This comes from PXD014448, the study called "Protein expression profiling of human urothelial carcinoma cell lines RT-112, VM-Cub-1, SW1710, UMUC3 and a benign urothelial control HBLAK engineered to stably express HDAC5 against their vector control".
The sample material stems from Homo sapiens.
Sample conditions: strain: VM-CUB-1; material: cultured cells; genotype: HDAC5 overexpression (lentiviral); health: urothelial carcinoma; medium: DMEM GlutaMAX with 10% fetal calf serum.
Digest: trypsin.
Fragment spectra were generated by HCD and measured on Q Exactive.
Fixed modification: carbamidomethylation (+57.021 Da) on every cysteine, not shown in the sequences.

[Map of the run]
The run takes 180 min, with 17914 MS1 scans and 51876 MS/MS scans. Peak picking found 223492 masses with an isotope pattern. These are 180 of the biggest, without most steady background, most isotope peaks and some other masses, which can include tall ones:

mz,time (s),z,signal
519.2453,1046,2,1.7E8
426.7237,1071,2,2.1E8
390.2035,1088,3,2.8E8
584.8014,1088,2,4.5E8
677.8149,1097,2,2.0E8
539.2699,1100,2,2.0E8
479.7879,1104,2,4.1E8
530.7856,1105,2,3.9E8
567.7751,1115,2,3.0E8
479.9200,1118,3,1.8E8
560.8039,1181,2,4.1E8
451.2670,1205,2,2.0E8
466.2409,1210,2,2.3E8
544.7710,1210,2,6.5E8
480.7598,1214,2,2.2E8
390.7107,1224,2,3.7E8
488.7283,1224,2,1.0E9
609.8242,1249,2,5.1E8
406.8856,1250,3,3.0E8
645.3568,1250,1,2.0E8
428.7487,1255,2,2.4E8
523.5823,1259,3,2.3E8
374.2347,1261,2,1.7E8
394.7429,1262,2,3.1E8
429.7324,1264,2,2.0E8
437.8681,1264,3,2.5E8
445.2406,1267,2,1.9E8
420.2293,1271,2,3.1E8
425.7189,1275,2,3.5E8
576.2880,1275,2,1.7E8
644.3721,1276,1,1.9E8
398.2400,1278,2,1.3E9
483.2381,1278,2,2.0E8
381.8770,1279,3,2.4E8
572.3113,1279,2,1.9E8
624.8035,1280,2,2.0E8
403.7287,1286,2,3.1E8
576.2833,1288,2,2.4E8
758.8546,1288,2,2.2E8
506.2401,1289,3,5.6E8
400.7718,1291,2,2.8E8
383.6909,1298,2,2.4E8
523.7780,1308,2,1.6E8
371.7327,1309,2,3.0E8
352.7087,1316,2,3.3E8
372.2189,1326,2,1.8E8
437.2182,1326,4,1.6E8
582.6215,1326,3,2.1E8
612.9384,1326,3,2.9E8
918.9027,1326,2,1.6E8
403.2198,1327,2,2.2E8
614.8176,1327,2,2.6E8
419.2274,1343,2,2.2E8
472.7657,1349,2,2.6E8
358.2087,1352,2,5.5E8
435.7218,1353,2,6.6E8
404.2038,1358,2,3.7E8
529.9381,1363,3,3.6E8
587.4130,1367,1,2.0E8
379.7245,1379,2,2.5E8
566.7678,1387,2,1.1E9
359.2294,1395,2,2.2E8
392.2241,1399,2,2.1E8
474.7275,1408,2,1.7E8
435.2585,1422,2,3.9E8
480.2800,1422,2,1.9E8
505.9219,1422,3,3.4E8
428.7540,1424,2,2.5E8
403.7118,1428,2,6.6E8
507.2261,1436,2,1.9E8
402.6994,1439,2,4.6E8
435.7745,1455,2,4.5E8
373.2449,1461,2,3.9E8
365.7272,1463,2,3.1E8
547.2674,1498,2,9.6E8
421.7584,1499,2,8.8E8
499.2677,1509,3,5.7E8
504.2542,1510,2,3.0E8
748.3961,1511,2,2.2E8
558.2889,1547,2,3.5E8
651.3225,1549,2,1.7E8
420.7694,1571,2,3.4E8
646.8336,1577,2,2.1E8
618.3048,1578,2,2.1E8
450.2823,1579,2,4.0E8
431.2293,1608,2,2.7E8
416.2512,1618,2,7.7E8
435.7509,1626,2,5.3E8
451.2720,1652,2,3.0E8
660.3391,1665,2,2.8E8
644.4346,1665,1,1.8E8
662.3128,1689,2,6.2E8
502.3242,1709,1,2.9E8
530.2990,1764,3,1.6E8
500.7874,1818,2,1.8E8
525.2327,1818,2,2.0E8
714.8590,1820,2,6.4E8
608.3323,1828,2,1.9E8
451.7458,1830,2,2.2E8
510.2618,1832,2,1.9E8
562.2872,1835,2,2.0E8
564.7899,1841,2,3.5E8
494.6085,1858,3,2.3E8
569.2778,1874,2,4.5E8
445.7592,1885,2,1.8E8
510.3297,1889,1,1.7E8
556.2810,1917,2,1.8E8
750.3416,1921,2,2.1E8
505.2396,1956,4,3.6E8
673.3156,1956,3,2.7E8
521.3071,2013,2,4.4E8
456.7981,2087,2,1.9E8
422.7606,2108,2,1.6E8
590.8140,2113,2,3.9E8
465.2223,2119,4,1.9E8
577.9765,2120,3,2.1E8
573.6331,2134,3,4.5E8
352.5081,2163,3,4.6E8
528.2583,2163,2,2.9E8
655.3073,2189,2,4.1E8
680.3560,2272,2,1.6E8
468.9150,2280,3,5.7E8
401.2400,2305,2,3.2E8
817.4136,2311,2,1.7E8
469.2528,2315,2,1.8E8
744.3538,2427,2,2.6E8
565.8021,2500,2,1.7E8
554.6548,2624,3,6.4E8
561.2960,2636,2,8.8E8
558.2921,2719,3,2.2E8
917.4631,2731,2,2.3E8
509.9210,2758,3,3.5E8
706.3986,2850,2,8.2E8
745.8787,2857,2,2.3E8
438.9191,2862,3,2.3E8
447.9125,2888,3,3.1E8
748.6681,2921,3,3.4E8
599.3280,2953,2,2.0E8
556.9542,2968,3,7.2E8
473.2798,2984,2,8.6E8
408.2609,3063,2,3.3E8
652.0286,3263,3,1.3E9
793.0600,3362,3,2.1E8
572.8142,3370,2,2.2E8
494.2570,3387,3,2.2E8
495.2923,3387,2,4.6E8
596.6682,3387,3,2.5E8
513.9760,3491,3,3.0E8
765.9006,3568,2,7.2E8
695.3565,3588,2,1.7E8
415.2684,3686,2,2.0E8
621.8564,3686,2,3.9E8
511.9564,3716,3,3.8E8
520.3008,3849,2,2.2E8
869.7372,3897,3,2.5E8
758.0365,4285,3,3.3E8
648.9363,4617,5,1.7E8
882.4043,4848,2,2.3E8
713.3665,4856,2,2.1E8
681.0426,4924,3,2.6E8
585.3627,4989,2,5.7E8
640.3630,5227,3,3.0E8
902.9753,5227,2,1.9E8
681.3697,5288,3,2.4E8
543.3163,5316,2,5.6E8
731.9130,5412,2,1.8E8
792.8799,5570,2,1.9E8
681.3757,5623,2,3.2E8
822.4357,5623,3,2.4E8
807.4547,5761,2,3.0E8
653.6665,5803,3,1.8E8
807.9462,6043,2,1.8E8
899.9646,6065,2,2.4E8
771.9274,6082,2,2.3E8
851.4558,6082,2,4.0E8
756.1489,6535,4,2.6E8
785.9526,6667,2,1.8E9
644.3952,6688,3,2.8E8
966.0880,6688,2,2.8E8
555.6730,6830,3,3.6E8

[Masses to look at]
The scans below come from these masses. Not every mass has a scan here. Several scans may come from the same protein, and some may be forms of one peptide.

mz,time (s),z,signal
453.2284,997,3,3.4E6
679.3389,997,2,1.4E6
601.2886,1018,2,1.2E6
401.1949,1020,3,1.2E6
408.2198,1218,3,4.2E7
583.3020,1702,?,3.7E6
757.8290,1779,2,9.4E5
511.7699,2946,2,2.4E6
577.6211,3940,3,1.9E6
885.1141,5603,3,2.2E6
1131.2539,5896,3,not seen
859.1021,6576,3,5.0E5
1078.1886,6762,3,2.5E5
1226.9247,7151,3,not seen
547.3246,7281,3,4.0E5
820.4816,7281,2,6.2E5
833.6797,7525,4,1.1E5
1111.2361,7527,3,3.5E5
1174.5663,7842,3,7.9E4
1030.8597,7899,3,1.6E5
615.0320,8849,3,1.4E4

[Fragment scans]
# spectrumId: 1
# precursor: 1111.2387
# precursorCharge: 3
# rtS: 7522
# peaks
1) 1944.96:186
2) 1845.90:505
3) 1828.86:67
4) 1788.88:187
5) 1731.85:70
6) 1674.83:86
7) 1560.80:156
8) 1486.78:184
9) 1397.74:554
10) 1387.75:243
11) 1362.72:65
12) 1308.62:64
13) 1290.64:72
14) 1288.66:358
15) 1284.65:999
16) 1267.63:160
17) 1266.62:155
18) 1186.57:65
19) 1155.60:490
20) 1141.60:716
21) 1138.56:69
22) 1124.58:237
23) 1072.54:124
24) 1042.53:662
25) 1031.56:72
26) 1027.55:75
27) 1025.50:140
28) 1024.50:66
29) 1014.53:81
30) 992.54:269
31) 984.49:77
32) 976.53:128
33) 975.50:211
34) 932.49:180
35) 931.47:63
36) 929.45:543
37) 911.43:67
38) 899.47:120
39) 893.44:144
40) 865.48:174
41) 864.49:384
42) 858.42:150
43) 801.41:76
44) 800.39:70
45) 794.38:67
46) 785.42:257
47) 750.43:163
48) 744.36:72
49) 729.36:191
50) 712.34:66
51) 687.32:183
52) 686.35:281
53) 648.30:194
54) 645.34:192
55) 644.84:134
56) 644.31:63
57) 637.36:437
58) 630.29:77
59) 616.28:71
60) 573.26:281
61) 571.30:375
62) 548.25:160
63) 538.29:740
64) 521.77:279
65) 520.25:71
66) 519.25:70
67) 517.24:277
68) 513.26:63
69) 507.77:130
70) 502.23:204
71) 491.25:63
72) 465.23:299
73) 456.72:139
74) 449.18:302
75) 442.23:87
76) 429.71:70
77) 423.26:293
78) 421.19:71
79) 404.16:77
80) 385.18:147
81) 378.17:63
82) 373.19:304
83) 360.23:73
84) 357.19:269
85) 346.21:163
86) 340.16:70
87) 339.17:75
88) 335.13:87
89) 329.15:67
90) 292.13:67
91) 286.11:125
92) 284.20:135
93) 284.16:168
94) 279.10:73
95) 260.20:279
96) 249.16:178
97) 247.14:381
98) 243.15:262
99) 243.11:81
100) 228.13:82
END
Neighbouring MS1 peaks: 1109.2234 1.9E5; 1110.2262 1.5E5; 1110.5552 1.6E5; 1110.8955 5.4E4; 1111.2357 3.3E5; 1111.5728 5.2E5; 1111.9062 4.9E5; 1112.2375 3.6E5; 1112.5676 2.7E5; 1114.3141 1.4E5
Possible sequences: {"NKNPFQEAIVFVVGGGNYIEYQNLVDYIK": "near certain"}
Fragment ions: {"int(NL)": 228.13, "int(QN)": 243.11, "b2": 243.15, "int(VF)": 247.14, "y2": 260.20, "int(DY)": 279.10, "int(AIV)": 284.20, "int(GGGN)": 286.11, "int(YQ)": 292.13, "int(QEA)": 329.15, "int(GNY)": 335.13, "b3-NH3": 340.16, "int(VFV)": 346.21, "b3": 357.19, "int(IVF)": 360.23, "int(PFQ)": 373.19, "int(VDY)": 378.17, "y3": 423.26, "b7++": 429.71, "int(QEAI)": 442.23, "b8-NH3++": 456.72, "b8++": 465.23, "int(LVDY)": 491.25, "int(PFQE)": 502.23, "b9-NH3++": 513.26, "b9++": 521.77, "y4": 538.29, "b10++": 571.30, "int(PFQEA)": 573.26, "y5": 637.36, "b11++": 644.84, "b11++ isotope": 645.34, "int(PFQEAI)": 686.35, "b6-NH3": 712.34, "b6": 729.36, "y6": 750.43, "b7": 858.42, "y7": 864.49, "b8-H2O": 911.43, "b8": 929.45, "y8-NH3": 975.50, "y8": 992.54, "a9": 1014.53, "b9-H2O": 1024.50, "b9-NH3": 1025.50, "b9": 1042.53, "b10-NH3": 1124.58, "y9-NH3": 1138.56, "b10": 1141.60, "y9": 1155.60, "y10-H2O": 1266.62, "y10-NH3": 1267.63, "y10": 1284.65, "b11": 1288.66, "b12": 1387.75, "y11": 1397.74, "b13": 1486.78, "y12": 1560.80, "y13": 1674.83, "y14": 1731.85, "y15": 1788.88, "y16-NH3": 1828.86, "y16": 1845.90, "y17": 1944.96}

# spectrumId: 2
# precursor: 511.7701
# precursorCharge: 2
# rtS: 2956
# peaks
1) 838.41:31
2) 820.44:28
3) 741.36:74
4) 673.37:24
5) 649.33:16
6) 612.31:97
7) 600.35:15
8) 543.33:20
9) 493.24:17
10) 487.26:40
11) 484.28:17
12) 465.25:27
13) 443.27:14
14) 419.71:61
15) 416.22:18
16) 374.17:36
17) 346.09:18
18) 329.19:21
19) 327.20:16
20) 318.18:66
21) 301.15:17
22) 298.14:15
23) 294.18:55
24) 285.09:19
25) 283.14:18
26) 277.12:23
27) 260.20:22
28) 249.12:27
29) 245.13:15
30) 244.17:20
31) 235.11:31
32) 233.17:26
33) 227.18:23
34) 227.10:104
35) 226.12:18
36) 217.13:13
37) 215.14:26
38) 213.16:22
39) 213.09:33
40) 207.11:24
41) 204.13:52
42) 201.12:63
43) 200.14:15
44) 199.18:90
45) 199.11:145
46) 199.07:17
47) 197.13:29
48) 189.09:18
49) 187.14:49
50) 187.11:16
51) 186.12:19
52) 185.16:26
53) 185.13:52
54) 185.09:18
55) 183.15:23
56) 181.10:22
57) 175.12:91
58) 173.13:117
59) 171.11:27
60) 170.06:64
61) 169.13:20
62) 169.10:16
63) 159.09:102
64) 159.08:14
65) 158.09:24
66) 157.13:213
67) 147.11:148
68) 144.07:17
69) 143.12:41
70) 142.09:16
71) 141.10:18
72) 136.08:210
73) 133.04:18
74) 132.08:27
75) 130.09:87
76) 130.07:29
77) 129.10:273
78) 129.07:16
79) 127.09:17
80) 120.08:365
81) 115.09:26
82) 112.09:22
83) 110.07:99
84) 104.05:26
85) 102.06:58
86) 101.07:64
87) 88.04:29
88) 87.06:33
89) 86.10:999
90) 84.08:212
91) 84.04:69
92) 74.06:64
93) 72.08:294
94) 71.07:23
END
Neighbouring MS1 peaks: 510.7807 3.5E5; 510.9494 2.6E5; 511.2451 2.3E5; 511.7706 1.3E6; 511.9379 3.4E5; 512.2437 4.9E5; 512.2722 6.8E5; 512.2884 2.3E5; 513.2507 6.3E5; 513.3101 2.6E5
Possible sequences: {"ALPEFFNGK": "near certain"}
Fragment ions: {"immonium E-H2O": 84.04, "immonium K-NH3": 84.08, "immonium L/I": 86.10, "immonium N": 87.06, "immonium E": 102.06, "immonium F": 120.08, "y1-H2O": 129.10, "y1-NH3": 130.09, "y1": 147.11, "a2": 157.13, "b2": 185.13, "y2-H2O": 186.12, "y2-NH3": 187.11, "y2": 204.13, "y3-NH3": 301.15, "y3": 318.18, "int(PEF)": 374.17, "y7++": 419.71, "y4": 465.25, "y5": 612.31, "y6": 741.36, "y7": 838.41}

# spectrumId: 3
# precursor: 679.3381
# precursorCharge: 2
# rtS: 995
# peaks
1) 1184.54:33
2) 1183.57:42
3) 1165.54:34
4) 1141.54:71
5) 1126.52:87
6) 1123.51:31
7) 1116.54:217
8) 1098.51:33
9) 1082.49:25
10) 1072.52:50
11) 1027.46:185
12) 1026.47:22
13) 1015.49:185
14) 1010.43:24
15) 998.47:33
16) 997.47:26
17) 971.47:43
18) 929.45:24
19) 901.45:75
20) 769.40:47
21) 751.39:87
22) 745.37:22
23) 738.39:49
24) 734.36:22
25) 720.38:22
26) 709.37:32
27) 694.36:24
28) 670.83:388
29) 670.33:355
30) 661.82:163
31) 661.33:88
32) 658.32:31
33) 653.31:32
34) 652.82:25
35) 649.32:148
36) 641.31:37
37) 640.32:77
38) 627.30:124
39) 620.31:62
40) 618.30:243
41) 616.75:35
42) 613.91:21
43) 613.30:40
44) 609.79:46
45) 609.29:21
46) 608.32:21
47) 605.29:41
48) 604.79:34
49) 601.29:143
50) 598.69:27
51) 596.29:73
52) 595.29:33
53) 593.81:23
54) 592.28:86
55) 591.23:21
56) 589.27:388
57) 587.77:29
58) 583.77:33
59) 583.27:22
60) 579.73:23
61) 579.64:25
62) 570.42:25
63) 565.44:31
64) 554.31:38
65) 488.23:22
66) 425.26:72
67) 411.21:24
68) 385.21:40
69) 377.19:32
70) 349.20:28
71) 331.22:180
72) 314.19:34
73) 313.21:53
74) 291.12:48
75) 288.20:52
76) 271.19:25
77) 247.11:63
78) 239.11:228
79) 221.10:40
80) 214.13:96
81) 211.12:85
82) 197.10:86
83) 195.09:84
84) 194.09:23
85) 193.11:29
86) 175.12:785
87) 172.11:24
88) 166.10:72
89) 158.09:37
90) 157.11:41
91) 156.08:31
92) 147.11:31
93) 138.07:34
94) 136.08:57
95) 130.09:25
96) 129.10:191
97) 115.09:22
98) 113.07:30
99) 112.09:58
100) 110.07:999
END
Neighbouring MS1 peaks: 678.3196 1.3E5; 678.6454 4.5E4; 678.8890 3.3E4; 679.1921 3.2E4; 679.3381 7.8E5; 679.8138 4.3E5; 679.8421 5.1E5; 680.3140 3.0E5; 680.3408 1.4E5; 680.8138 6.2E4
Possible sequences: {"GRYPDHSVDRR": "very likely"}
Fragment ions: {"immonium H": 110.07, "immonium R-NH3": 112.09, "immonium Y": 136.08, "y1-H2O": 157.11, "y1-NH3": 158.09, "y1": 175.12, "b2-NH3": 197.10, "b2": 214.13, "y2-H2O": 313.21, "y2-NH3": 314.19, "y2": 331.22, "a3": 349.20, "b3": 377.19, "y6++": 385.21, "b10-NH3++": 583.77, "b5": 589.27, "b10++": 592.28, "precursor-H2O++": 670.33, "precursor-NH3++": 670.83, "y6-H2O": 751.39, "y6": 769.40, "b9-NH3": 1010.43, "b9": 1027.46, "b10": 1183.57}

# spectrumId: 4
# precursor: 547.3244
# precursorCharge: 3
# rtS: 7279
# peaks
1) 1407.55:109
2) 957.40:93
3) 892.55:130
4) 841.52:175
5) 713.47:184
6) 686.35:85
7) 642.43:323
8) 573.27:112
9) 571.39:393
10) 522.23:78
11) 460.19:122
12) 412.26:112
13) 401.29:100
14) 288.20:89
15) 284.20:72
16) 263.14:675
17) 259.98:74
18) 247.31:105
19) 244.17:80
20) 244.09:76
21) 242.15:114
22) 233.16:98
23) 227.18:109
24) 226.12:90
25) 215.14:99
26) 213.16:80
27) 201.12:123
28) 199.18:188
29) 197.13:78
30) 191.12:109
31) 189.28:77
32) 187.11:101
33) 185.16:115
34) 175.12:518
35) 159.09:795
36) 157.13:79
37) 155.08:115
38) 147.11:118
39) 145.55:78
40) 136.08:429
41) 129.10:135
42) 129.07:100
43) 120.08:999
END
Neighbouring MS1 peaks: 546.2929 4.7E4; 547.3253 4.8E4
Possible sequences: {"ILGCELIQAAGILLR": "near certain"}
Fragment ions: {"y1": 175.12, "a2": 199.18, "b2": 227.18, "b3": 284.20, "y2": 288.20, "y3": 401.29, "int(LGCE)": 460.19, "y5": 571.39, "b5": 573.27, "y6": 642.43, "b6": 686.35, "y7": 713.47, "y8": 841.52}

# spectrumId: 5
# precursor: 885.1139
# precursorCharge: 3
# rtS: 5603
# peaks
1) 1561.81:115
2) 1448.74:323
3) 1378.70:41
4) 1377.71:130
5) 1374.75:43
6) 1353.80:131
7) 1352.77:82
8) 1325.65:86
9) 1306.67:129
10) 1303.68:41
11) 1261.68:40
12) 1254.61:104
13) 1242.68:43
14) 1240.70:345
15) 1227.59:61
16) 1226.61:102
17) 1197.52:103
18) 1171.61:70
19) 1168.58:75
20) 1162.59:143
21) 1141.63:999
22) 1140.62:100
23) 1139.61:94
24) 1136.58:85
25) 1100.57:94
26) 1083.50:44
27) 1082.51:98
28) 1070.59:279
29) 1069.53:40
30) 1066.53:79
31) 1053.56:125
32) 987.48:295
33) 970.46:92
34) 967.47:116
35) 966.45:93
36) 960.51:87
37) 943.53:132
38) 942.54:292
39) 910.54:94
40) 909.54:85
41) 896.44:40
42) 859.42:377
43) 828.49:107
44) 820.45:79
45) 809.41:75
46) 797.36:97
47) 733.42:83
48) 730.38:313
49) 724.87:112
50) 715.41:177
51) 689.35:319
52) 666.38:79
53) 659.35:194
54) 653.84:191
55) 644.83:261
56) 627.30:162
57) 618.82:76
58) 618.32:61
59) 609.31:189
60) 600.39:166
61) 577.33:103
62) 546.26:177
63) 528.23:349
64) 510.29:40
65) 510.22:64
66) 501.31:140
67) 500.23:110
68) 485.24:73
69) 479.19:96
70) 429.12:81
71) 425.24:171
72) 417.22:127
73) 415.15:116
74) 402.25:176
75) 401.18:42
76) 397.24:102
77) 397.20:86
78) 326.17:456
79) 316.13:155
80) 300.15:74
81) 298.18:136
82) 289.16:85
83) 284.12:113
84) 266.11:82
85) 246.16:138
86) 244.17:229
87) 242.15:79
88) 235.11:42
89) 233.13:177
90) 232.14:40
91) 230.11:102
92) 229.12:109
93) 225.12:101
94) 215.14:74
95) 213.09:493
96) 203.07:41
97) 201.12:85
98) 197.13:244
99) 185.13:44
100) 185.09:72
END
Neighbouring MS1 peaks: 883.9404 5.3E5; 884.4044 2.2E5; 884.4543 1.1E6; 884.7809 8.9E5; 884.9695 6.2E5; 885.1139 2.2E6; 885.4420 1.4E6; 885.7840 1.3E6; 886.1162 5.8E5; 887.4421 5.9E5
Possible sequences: unknown

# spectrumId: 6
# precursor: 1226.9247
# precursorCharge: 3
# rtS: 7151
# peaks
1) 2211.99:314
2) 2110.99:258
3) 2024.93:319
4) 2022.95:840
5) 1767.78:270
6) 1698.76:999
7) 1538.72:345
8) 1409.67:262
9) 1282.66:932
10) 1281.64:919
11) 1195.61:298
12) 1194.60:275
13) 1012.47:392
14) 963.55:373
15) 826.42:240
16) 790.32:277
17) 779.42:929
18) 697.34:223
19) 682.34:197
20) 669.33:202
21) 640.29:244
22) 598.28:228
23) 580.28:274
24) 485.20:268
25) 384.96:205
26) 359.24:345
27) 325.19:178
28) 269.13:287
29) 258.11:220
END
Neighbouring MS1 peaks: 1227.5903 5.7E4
Possible sequences: {"AGGTESIVAAMTQHLTSPQVCEQSCAALCFLALR with an M+1 precursor": "toss-up", "AGGTESIVAAMTQHLTSPQ[+0.9840]VCEQSCAALCFLALR": "long shot"}
Fragment ions for the first candidate: {"int(EQ)": 258.11, "b4-H2O": 269.13, "int(PQV)": 325.19, "y3": 359.24, "b6-H2O": 485.20, "b7-H2O": 598.28, "b8-H2O": 697.34, "y6": 779.42, "y8": 963.55, "y10": 1194.60, "y10 isotope": 1195.61, "y11": 1281.64, "y13": 1538.72, "y14": 1698.76, "y17": 2022.95}

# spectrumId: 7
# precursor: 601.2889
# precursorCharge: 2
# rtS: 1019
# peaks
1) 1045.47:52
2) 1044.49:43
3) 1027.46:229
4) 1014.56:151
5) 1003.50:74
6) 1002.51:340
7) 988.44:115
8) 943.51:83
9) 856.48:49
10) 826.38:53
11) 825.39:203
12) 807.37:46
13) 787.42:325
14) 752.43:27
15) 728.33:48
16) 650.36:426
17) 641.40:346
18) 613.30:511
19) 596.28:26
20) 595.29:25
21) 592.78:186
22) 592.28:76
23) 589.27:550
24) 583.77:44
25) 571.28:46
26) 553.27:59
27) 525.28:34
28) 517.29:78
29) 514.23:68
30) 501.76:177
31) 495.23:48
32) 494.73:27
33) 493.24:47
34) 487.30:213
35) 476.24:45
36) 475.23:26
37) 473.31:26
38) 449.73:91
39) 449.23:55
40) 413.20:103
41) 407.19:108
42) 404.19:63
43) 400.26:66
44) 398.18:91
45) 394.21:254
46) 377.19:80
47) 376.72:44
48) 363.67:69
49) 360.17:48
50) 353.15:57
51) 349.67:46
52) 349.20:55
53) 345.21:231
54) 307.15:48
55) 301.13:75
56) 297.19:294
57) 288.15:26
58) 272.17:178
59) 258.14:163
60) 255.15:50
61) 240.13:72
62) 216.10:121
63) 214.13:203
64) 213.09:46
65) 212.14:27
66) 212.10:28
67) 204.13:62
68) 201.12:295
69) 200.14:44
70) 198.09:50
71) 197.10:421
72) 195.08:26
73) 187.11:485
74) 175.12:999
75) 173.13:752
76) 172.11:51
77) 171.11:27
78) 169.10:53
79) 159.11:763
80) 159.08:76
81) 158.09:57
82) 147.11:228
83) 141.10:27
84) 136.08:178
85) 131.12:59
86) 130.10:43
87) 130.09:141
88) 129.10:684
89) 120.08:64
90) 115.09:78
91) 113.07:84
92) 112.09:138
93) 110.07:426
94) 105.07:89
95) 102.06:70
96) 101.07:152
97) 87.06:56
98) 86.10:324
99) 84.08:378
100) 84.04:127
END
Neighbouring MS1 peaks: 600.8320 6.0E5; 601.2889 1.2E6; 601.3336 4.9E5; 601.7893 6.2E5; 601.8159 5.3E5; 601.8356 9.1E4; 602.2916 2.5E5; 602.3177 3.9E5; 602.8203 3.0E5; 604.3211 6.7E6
Compared with scan 3, this peptide measures about 156.10 Da lighter. Recurring here: scan 3's b2, b3, b5, b9 and y1. Shifted by that mass, divided by the ion's charge: that scan's b10++ to 514.23 (b9++ here), y6 to 613.30 (y5 here), y6++ to 307.15 (y5++ here).
Possible sequences: {"GRYPDHSVDR": "near certain"}
Fragment ions: {"immonium H": 110.07, "immonium R-NH3": 112.09, "immonium Y": 136.08, "y1-NH3": 158.09, "y1": 175.12, "b2-NH3": 197.10, "b2": 214.13, "y5++": 307.15, "a3": 349.20, "b3-NH3": 360.17, "b6++": 363.67, "b3": 377.19, "b7-H2O++": 398.18, "y7-H2O++": 404.19, "b7++": 407.19, "y7++": 413.20, "y4": 476.24, "y8++": 494.73, "b9++": 514.23, "b5": 589.27, "precursor-H2O++": 592.28, "precursor-NH3++": 592.78, "y5-H2O": 595.29, "y5-NH3": 596.28, "y5": 613.30, "y6": 728.33, "y7-H2O": 807.37, "y7": 825.39, "y8": 988.44, "b9": 1027.46}
Probable co-eluting peptide: SISQHYSKPR/2 at m/z 601.82, with b2 201.12, y2 272.17, b3 288.15, y3 400.26, y4 487.30, b5 553.27, y5 650.36, y6 787.42, y8 1002.51

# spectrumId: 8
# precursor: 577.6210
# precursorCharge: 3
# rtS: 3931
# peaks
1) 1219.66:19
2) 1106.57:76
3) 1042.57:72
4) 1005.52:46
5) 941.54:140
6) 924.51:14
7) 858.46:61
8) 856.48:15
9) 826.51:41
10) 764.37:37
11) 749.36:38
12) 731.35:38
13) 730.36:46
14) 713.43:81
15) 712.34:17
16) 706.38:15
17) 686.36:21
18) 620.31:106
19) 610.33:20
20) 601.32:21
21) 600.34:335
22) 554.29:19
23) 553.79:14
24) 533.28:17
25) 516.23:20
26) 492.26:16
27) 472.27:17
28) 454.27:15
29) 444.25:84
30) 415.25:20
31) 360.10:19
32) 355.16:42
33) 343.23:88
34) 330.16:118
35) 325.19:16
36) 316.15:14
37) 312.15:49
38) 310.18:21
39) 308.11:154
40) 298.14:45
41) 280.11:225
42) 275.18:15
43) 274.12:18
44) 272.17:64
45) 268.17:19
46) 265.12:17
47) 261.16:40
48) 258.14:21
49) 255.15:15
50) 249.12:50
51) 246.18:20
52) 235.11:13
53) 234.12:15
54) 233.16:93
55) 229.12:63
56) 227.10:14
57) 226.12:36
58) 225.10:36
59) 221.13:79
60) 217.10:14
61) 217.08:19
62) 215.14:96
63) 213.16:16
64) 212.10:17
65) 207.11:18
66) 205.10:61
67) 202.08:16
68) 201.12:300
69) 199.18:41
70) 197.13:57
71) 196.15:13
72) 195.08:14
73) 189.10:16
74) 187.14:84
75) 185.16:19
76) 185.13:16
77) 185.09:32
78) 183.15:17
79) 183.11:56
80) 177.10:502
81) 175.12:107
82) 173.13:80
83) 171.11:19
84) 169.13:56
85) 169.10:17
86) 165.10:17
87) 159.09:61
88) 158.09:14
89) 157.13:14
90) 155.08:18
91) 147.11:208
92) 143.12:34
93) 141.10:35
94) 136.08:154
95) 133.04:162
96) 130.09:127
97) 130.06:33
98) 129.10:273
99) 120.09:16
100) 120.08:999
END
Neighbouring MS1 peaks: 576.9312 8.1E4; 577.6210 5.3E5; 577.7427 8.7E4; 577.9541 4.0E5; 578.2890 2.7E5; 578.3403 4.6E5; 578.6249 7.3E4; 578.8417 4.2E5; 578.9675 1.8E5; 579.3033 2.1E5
Possible sequences: {"GFCFITFKEEEPVK": "near certain"}
Fragment ions: {"immonium F": 120.08, "y1-H2O": 129.10, "y1-NH3": 130.09, "immonium C(cam)": 133.04, "y1": 147.11, "a2": 177.10, "b2": 205.10, "y2": 246.18, "y3": 343.23, "y4-H2O": 454.27, "y4": 472.27, "int(KEEE)": 516.23, "y9++": 553.79, "y5": 601.32, "y10++": 610.33, "y6": 730.36, "y7": 858.46, "y8": 1005.52, "y9": 1106.57, "y10": 1219.66}
Probable co-eluting peptide: ITDLLPNITR/2 at m/z 578.34, with y1 175.12, b2 215.14, b3 330.16, y5 600.34, y6 713.43, y7 826.51, y8 941.54

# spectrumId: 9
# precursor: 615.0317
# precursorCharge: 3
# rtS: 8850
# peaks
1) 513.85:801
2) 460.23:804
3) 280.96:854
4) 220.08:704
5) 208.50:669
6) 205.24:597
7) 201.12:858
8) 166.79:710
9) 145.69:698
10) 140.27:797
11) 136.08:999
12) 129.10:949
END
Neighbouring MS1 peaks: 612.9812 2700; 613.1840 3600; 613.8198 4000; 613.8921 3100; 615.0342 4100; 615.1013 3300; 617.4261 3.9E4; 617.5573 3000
Possible sequences: {"KPRVHRPRSPILEEK with an M+1 precursor": "long shot"}
Fragment ions: {"y1-H2O": 129.10}

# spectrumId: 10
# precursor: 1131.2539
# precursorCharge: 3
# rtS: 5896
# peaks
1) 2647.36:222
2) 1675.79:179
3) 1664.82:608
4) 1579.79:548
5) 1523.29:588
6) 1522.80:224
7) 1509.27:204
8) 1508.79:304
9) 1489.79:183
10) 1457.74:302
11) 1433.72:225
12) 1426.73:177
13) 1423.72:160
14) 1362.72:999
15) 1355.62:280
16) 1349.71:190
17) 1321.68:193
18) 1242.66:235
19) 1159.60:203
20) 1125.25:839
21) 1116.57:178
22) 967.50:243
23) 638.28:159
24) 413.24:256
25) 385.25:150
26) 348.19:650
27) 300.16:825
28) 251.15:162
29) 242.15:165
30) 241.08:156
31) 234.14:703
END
Possible sequences: {"GIEILTDMSRPVELSDRETLLN[+0.9840]SATTSLNSK": "long shot"}
Fragment ions: {"y2": 234.14, "b3": 300.16, "y3": 348.19, "a4": 385.25, "b4": 413.24, "y18-NH3++": 967.50, "b10": 1116.57, "precursor-H2O+++": 1125.25, "b22++": 1242.66, "b24++": 1321.68, "b13-H2O": 1423.72, "y26++": 1433.72, "b27-NH3++": 1457.74, "b28++": 1522.80, "b29++": 1579.79}

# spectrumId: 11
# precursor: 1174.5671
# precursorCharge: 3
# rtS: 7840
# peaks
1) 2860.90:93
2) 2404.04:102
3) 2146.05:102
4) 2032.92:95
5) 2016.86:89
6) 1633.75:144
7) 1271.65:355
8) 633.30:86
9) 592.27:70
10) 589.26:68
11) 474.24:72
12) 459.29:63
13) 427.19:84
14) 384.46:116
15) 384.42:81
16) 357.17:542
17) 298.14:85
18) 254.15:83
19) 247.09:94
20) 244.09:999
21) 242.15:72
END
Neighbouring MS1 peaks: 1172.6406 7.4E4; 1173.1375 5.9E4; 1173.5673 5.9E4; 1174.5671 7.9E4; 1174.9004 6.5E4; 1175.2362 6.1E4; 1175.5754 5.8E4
Possible sequences: {"DQILAGSPEAFFVLNADVCSDFPLSAMLEAHR with an M+1 precursor": "toss-up"}
Fragment ions: {"b2": 244.09, "int(PEA)": 298.14, "b3": 357.17, "int(PEAFF)": 592.27, "y11": 1271.65, "y14": 1633.75, "y18": 2032.92, "y19": 2146.05}

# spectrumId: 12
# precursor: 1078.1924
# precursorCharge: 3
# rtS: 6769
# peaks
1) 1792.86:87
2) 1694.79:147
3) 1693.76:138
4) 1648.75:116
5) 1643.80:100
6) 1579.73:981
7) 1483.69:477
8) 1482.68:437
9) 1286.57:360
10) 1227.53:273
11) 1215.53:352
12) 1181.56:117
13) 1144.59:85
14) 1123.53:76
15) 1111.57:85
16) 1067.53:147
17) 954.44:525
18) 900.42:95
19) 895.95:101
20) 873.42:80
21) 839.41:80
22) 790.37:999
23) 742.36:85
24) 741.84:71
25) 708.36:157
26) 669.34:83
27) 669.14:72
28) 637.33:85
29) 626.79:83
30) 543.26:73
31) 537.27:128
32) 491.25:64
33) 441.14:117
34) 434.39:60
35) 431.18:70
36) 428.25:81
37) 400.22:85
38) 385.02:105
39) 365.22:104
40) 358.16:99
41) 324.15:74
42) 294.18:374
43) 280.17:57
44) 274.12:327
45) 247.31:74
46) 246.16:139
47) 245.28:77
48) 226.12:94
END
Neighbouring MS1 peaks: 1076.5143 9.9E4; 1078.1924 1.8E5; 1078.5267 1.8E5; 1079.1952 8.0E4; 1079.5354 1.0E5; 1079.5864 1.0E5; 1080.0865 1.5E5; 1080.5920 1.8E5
Possible sequences: {"LCPPVSGQAAMDIVVNPPVAGEESFEQFSR with an M+1 precursor": "very likely"}
Fragment ions: {"b2": 274.12, "int(PPV)": 294.18, "int(PPVA)": 365.22, "y4": 537.27, "y13++": 741.84, "y14++": 790.37, "b8": 839.41, "y7": 900.42, "y10": 1215.53, "b12": 1227.53, "y11": 1286.57, "y13": 1482.68, "y13 isotope": 1483.69, "y14": 1579.73, "y15": 1693.76, "y16": 1792.86}

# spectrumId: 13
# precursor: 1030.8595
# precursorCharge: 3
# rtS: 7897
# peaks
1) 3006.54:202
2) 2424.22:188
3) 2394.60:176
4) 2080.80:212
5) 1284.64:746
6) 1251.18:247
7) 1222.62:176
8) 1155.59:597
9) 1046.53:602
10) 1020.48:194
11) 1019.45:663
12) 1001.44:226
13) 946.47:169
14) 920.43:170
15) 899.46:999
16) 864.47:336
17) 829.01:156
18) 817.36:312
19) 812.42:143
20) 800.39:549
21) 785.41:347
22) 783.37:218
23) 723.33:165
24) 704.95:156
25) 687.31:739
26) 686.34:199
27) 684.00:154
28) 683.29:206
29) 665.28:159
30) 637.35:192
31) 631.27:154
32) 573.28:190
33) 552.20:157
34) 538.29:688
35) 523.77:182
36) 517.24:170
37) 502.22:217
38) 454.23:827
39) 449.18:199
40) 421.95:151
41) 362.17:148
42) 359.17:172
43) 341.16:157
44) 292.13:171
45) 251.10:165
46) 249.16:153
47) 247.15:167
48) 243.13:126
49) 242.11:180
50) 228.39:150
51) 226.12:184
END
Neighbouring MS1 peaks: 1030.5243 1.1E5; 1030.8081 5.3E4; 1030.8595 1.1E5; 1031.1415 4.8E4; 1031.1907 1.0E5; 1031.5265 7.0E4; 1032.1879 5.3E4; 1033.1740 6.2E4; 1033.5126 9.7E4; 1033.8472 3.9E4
Possible sequences: {"NPFQEAIVFVVGGGNYIEYQNLVDYIK with an M+1 precursor": "very likely", "NPFQEAIVFVVGGGN[+0.9840]YIEYQNLVDYIK": "long shot"}
Fragment ions for the first candidate: {"int(IE)": 243.13, "int(YQ)": 292.13, "b3-H2O": 341.16, "b3": 359.17, "int(PFQE)": 502.22, "y4": 538.29, "y5": 637.35, "b6": 687.31, "b7-NH3": 783.37, "b7": 800.39, "y7": 864.47, "b8": 899.46, "b9": 1046.53, "y9": 1155.59, "y10": 1284.64}

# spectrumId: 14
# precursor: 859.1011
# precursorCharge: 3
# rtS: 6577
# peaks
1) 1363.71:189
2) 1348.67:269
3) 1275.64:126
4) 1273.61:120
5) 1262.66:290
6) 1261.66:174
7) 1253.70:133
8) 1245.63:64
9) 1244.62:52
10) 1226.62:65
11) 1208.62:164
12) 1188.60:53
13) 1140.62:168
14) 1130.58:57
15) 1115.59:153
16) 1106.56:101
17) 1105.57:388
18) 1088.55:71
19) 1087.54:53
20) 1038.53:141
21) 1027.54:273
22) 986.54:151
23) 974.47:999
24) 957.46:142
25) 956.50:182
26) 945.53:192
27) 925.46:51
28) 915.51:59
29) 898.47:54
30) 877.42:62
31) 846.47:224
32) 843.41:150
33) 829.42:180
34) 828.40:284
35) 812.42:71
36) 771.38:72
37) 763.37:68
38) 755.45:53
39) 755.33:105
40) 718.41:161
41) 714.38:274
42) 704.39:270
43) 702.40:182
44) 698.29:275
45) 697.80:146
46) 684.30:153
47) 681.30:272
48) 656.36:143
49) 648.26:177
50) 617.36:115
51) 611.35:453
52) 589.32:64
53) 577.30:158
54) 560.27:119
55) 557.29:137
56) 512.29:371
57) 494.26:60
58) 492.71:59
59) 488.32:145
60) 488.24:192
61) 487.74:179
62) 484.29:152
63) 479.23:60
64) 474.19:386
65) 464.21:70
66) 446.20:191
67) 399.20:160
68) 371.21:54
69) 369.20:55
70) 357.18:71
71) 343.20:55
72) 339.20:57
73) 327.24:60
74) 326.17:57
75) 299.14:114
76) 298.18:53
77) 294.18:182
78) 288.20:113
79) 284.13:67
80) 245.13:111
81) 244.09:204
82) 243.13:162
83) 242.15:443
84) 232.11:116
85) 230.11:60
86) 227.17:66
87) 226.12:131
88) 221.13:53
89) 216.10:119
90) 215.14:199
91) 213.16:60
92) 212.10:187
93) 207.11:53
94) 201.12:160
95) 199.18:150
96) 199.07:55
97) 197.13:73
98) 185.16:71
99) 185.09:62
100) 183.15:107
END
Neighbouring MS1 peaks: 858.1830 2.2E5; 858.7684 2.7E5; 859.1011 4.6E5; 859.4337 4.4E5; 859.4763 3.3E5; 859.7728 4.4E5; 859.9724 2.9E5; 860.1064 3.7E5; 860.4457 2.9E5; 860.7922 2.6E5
Possible sequences: {"VPPPPQSVSMAEQLRGEPWFHGK with an M+1 precursor": "toss-up"}
Fragment ions: {"b2": 197.13, "b3": 294.18, "y8++": 479.23, "y9++": 557.29, "y6": 771.38, "b16-NH3++": 829.42, "y14++": 843.41, "y8": 957.46, "y10-H2O": 1208.62, "y10": 1226.62, "b13": 1348.67}

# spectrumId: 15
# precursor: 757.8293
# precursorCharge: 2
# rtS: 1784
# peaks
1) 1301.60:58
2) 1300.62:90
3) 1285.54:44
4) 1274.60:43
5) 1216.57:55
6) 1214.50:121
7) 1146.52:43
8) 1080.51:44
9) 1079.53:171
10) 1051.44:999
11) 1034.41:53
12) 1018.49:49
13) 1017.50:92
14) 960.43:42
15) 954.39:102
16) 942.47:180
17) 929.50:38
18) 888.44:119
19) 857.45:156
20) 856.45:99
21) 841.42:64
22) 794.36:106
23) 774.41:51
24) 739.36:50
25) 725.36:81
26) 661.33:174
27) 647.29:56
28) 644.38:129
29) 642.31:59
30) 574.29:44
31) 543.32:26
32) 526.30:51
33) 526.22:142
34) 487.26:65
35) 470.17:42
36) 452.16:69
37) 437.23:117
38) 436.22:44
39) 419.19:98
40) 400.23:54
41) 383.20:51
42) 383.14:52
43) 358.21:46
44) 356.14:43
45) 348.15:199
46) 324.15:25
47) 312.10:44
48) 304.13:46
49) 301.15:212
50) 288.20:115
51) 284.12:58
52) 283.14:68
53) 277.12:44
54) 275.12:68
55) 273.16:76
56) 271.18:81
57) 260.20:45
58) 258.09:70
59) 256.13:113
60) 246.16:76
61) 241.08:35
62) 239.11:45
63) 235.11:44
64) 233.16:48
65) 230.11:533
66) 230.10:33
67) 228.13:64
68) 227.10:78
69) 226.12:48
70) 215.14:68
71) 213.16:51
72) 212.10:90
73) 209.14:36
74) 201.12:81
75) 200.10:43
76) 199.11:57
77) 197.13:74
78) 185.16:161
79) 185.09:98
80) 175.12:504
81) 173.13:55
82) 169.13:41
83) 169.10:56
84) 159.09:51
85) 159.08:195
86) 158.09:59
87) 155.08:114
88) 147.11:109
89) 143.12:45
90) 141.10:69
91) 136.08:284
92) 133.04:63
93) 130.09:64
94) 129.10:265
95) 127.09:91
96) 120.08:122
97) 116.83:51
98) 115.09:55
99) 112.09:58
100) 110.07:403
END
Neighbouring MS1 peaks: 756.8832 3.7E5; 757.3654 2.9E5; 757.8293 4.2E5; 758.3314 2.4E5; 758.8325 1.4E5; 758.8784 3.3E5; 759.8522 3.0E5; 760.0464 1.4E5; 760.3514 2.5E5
Possible sequences: {"TGAAYPCFCSPQR": "near certain"}
Fragment ions: {"immonium R-NH3": 112.09, "immonium F": 120.08, "immonium C(cam)": 133.04, "immonium Y": 136.08, "y1-NH3": 158.09, "b2": 159.08, "y1": 175.12, "int(GAA)": 200.10, "b3-H2O": 212.10, "b3": 230.11, "a4": 273.16, "b4-H2O": 283.14, "b4": 301.15, "y3-NH3": 383.20, "y3": 400.23, "y4": 487.26, "y8++": 526.22, "y5": 647.29, "y6": 794.36, "y7": 954.39, "y8-NH3": 1034.41, "y8": 1051.44, "y9": 1214.50, "y10": 1285.54}
Probable co-eluting peptide: IVGPEENLSQAEAR/2 at m/z 756.89, with b2 213.16, y2 246.16, y5 574.29, y6 661.33, b7 739.36, y7 774.41

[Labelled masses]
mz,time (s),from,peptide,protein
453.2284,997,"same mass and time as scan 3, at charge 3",GRYPDHSVDRR,SAFB
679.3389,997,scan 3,GRYPDHSVDRR,SAFB
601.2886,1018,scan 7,GRYPDHSVDR,SAFB
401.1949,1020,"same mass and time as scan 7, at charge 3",GRYPDHSVDR,SAFB
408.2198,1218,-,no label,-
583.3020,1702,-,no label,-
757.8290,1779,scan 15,TGAAYPCFCSPQR,EARS2
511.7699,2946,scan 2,ALPEFFNGK,SMARCC2 (or a close relative)
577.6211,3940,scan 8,GFCFITFKEEEPVK,HNRNPD
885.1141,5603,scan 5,no label,-
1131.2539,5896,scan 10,GIEILTDMSRPVELSDRETLLN[+0.9840]SATTSLNSK (only a guess),"CCT4, if the peptide is right"
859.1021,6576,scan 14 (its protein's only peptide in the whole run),VPPPPQSVSMAEQLRGEPWFHGK with an M+1 precursor (only a guess),"SHC1, if the peptide is right (rests on one peptide)"
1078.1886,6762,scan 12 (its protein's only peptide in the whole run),LCPPVSGQAAMDIVVNPPVAGEESFEQFSR with an M+1 precursor,GPT2 (rests on one peptide)
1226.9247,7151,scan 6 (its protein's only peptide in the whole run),AGGTESIVAAMTQHLTSPQVCEQSCAALCFLALR with an M+1 precursor (uncertain),"ARMC6, if the peptide is right (rests on one peptide)"
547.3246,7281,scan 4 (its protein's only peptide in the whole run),ILGCELIQAAGILLR,CCNL1 (rests on one peptide)
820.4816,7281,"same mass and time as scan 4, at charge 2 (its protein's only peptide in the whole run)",ILGCELIQAAGILLR,CCNL1 (rests on one peptide)
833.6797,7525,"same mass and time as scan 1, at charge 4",NKNPFQEAIVFVVGGGNYIEYQNLVDYIK,SCFD1
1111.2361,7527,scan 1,NKNPFQEAIVFVVGGGNYIEYQNLVDYIK,SCFD1
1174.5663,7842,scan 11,DQILAGSPEAFFVLNADVCSDFPLSAMLEAHR with an M+1 precursor (uncertain),"GMPPA, if the peptide is right"
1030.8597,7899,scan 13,NPFQEAIVFVVGGGNYIEYQNLVDYIK with an M+1 precursor,SCFD1
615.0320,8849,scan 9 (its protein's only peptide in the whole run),KPRVHRPRSPILEEK with an M+1 precursor (only a guess),"BPTF, if the peptide is right (rests on one peptide)"

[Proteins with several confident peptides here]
- Scans 1 and 13: 2 peptides of Sec1 family domain-containing protein 1 (SCFD1, Q8WVM8). These scans cover residues 584-612 of its 642 residues.
- Scans 3 and 7: 2 peptides of Scaffold attachment factor B1 (SAFB, Q15424). These scans cover residues 755-765 of its 915 residues.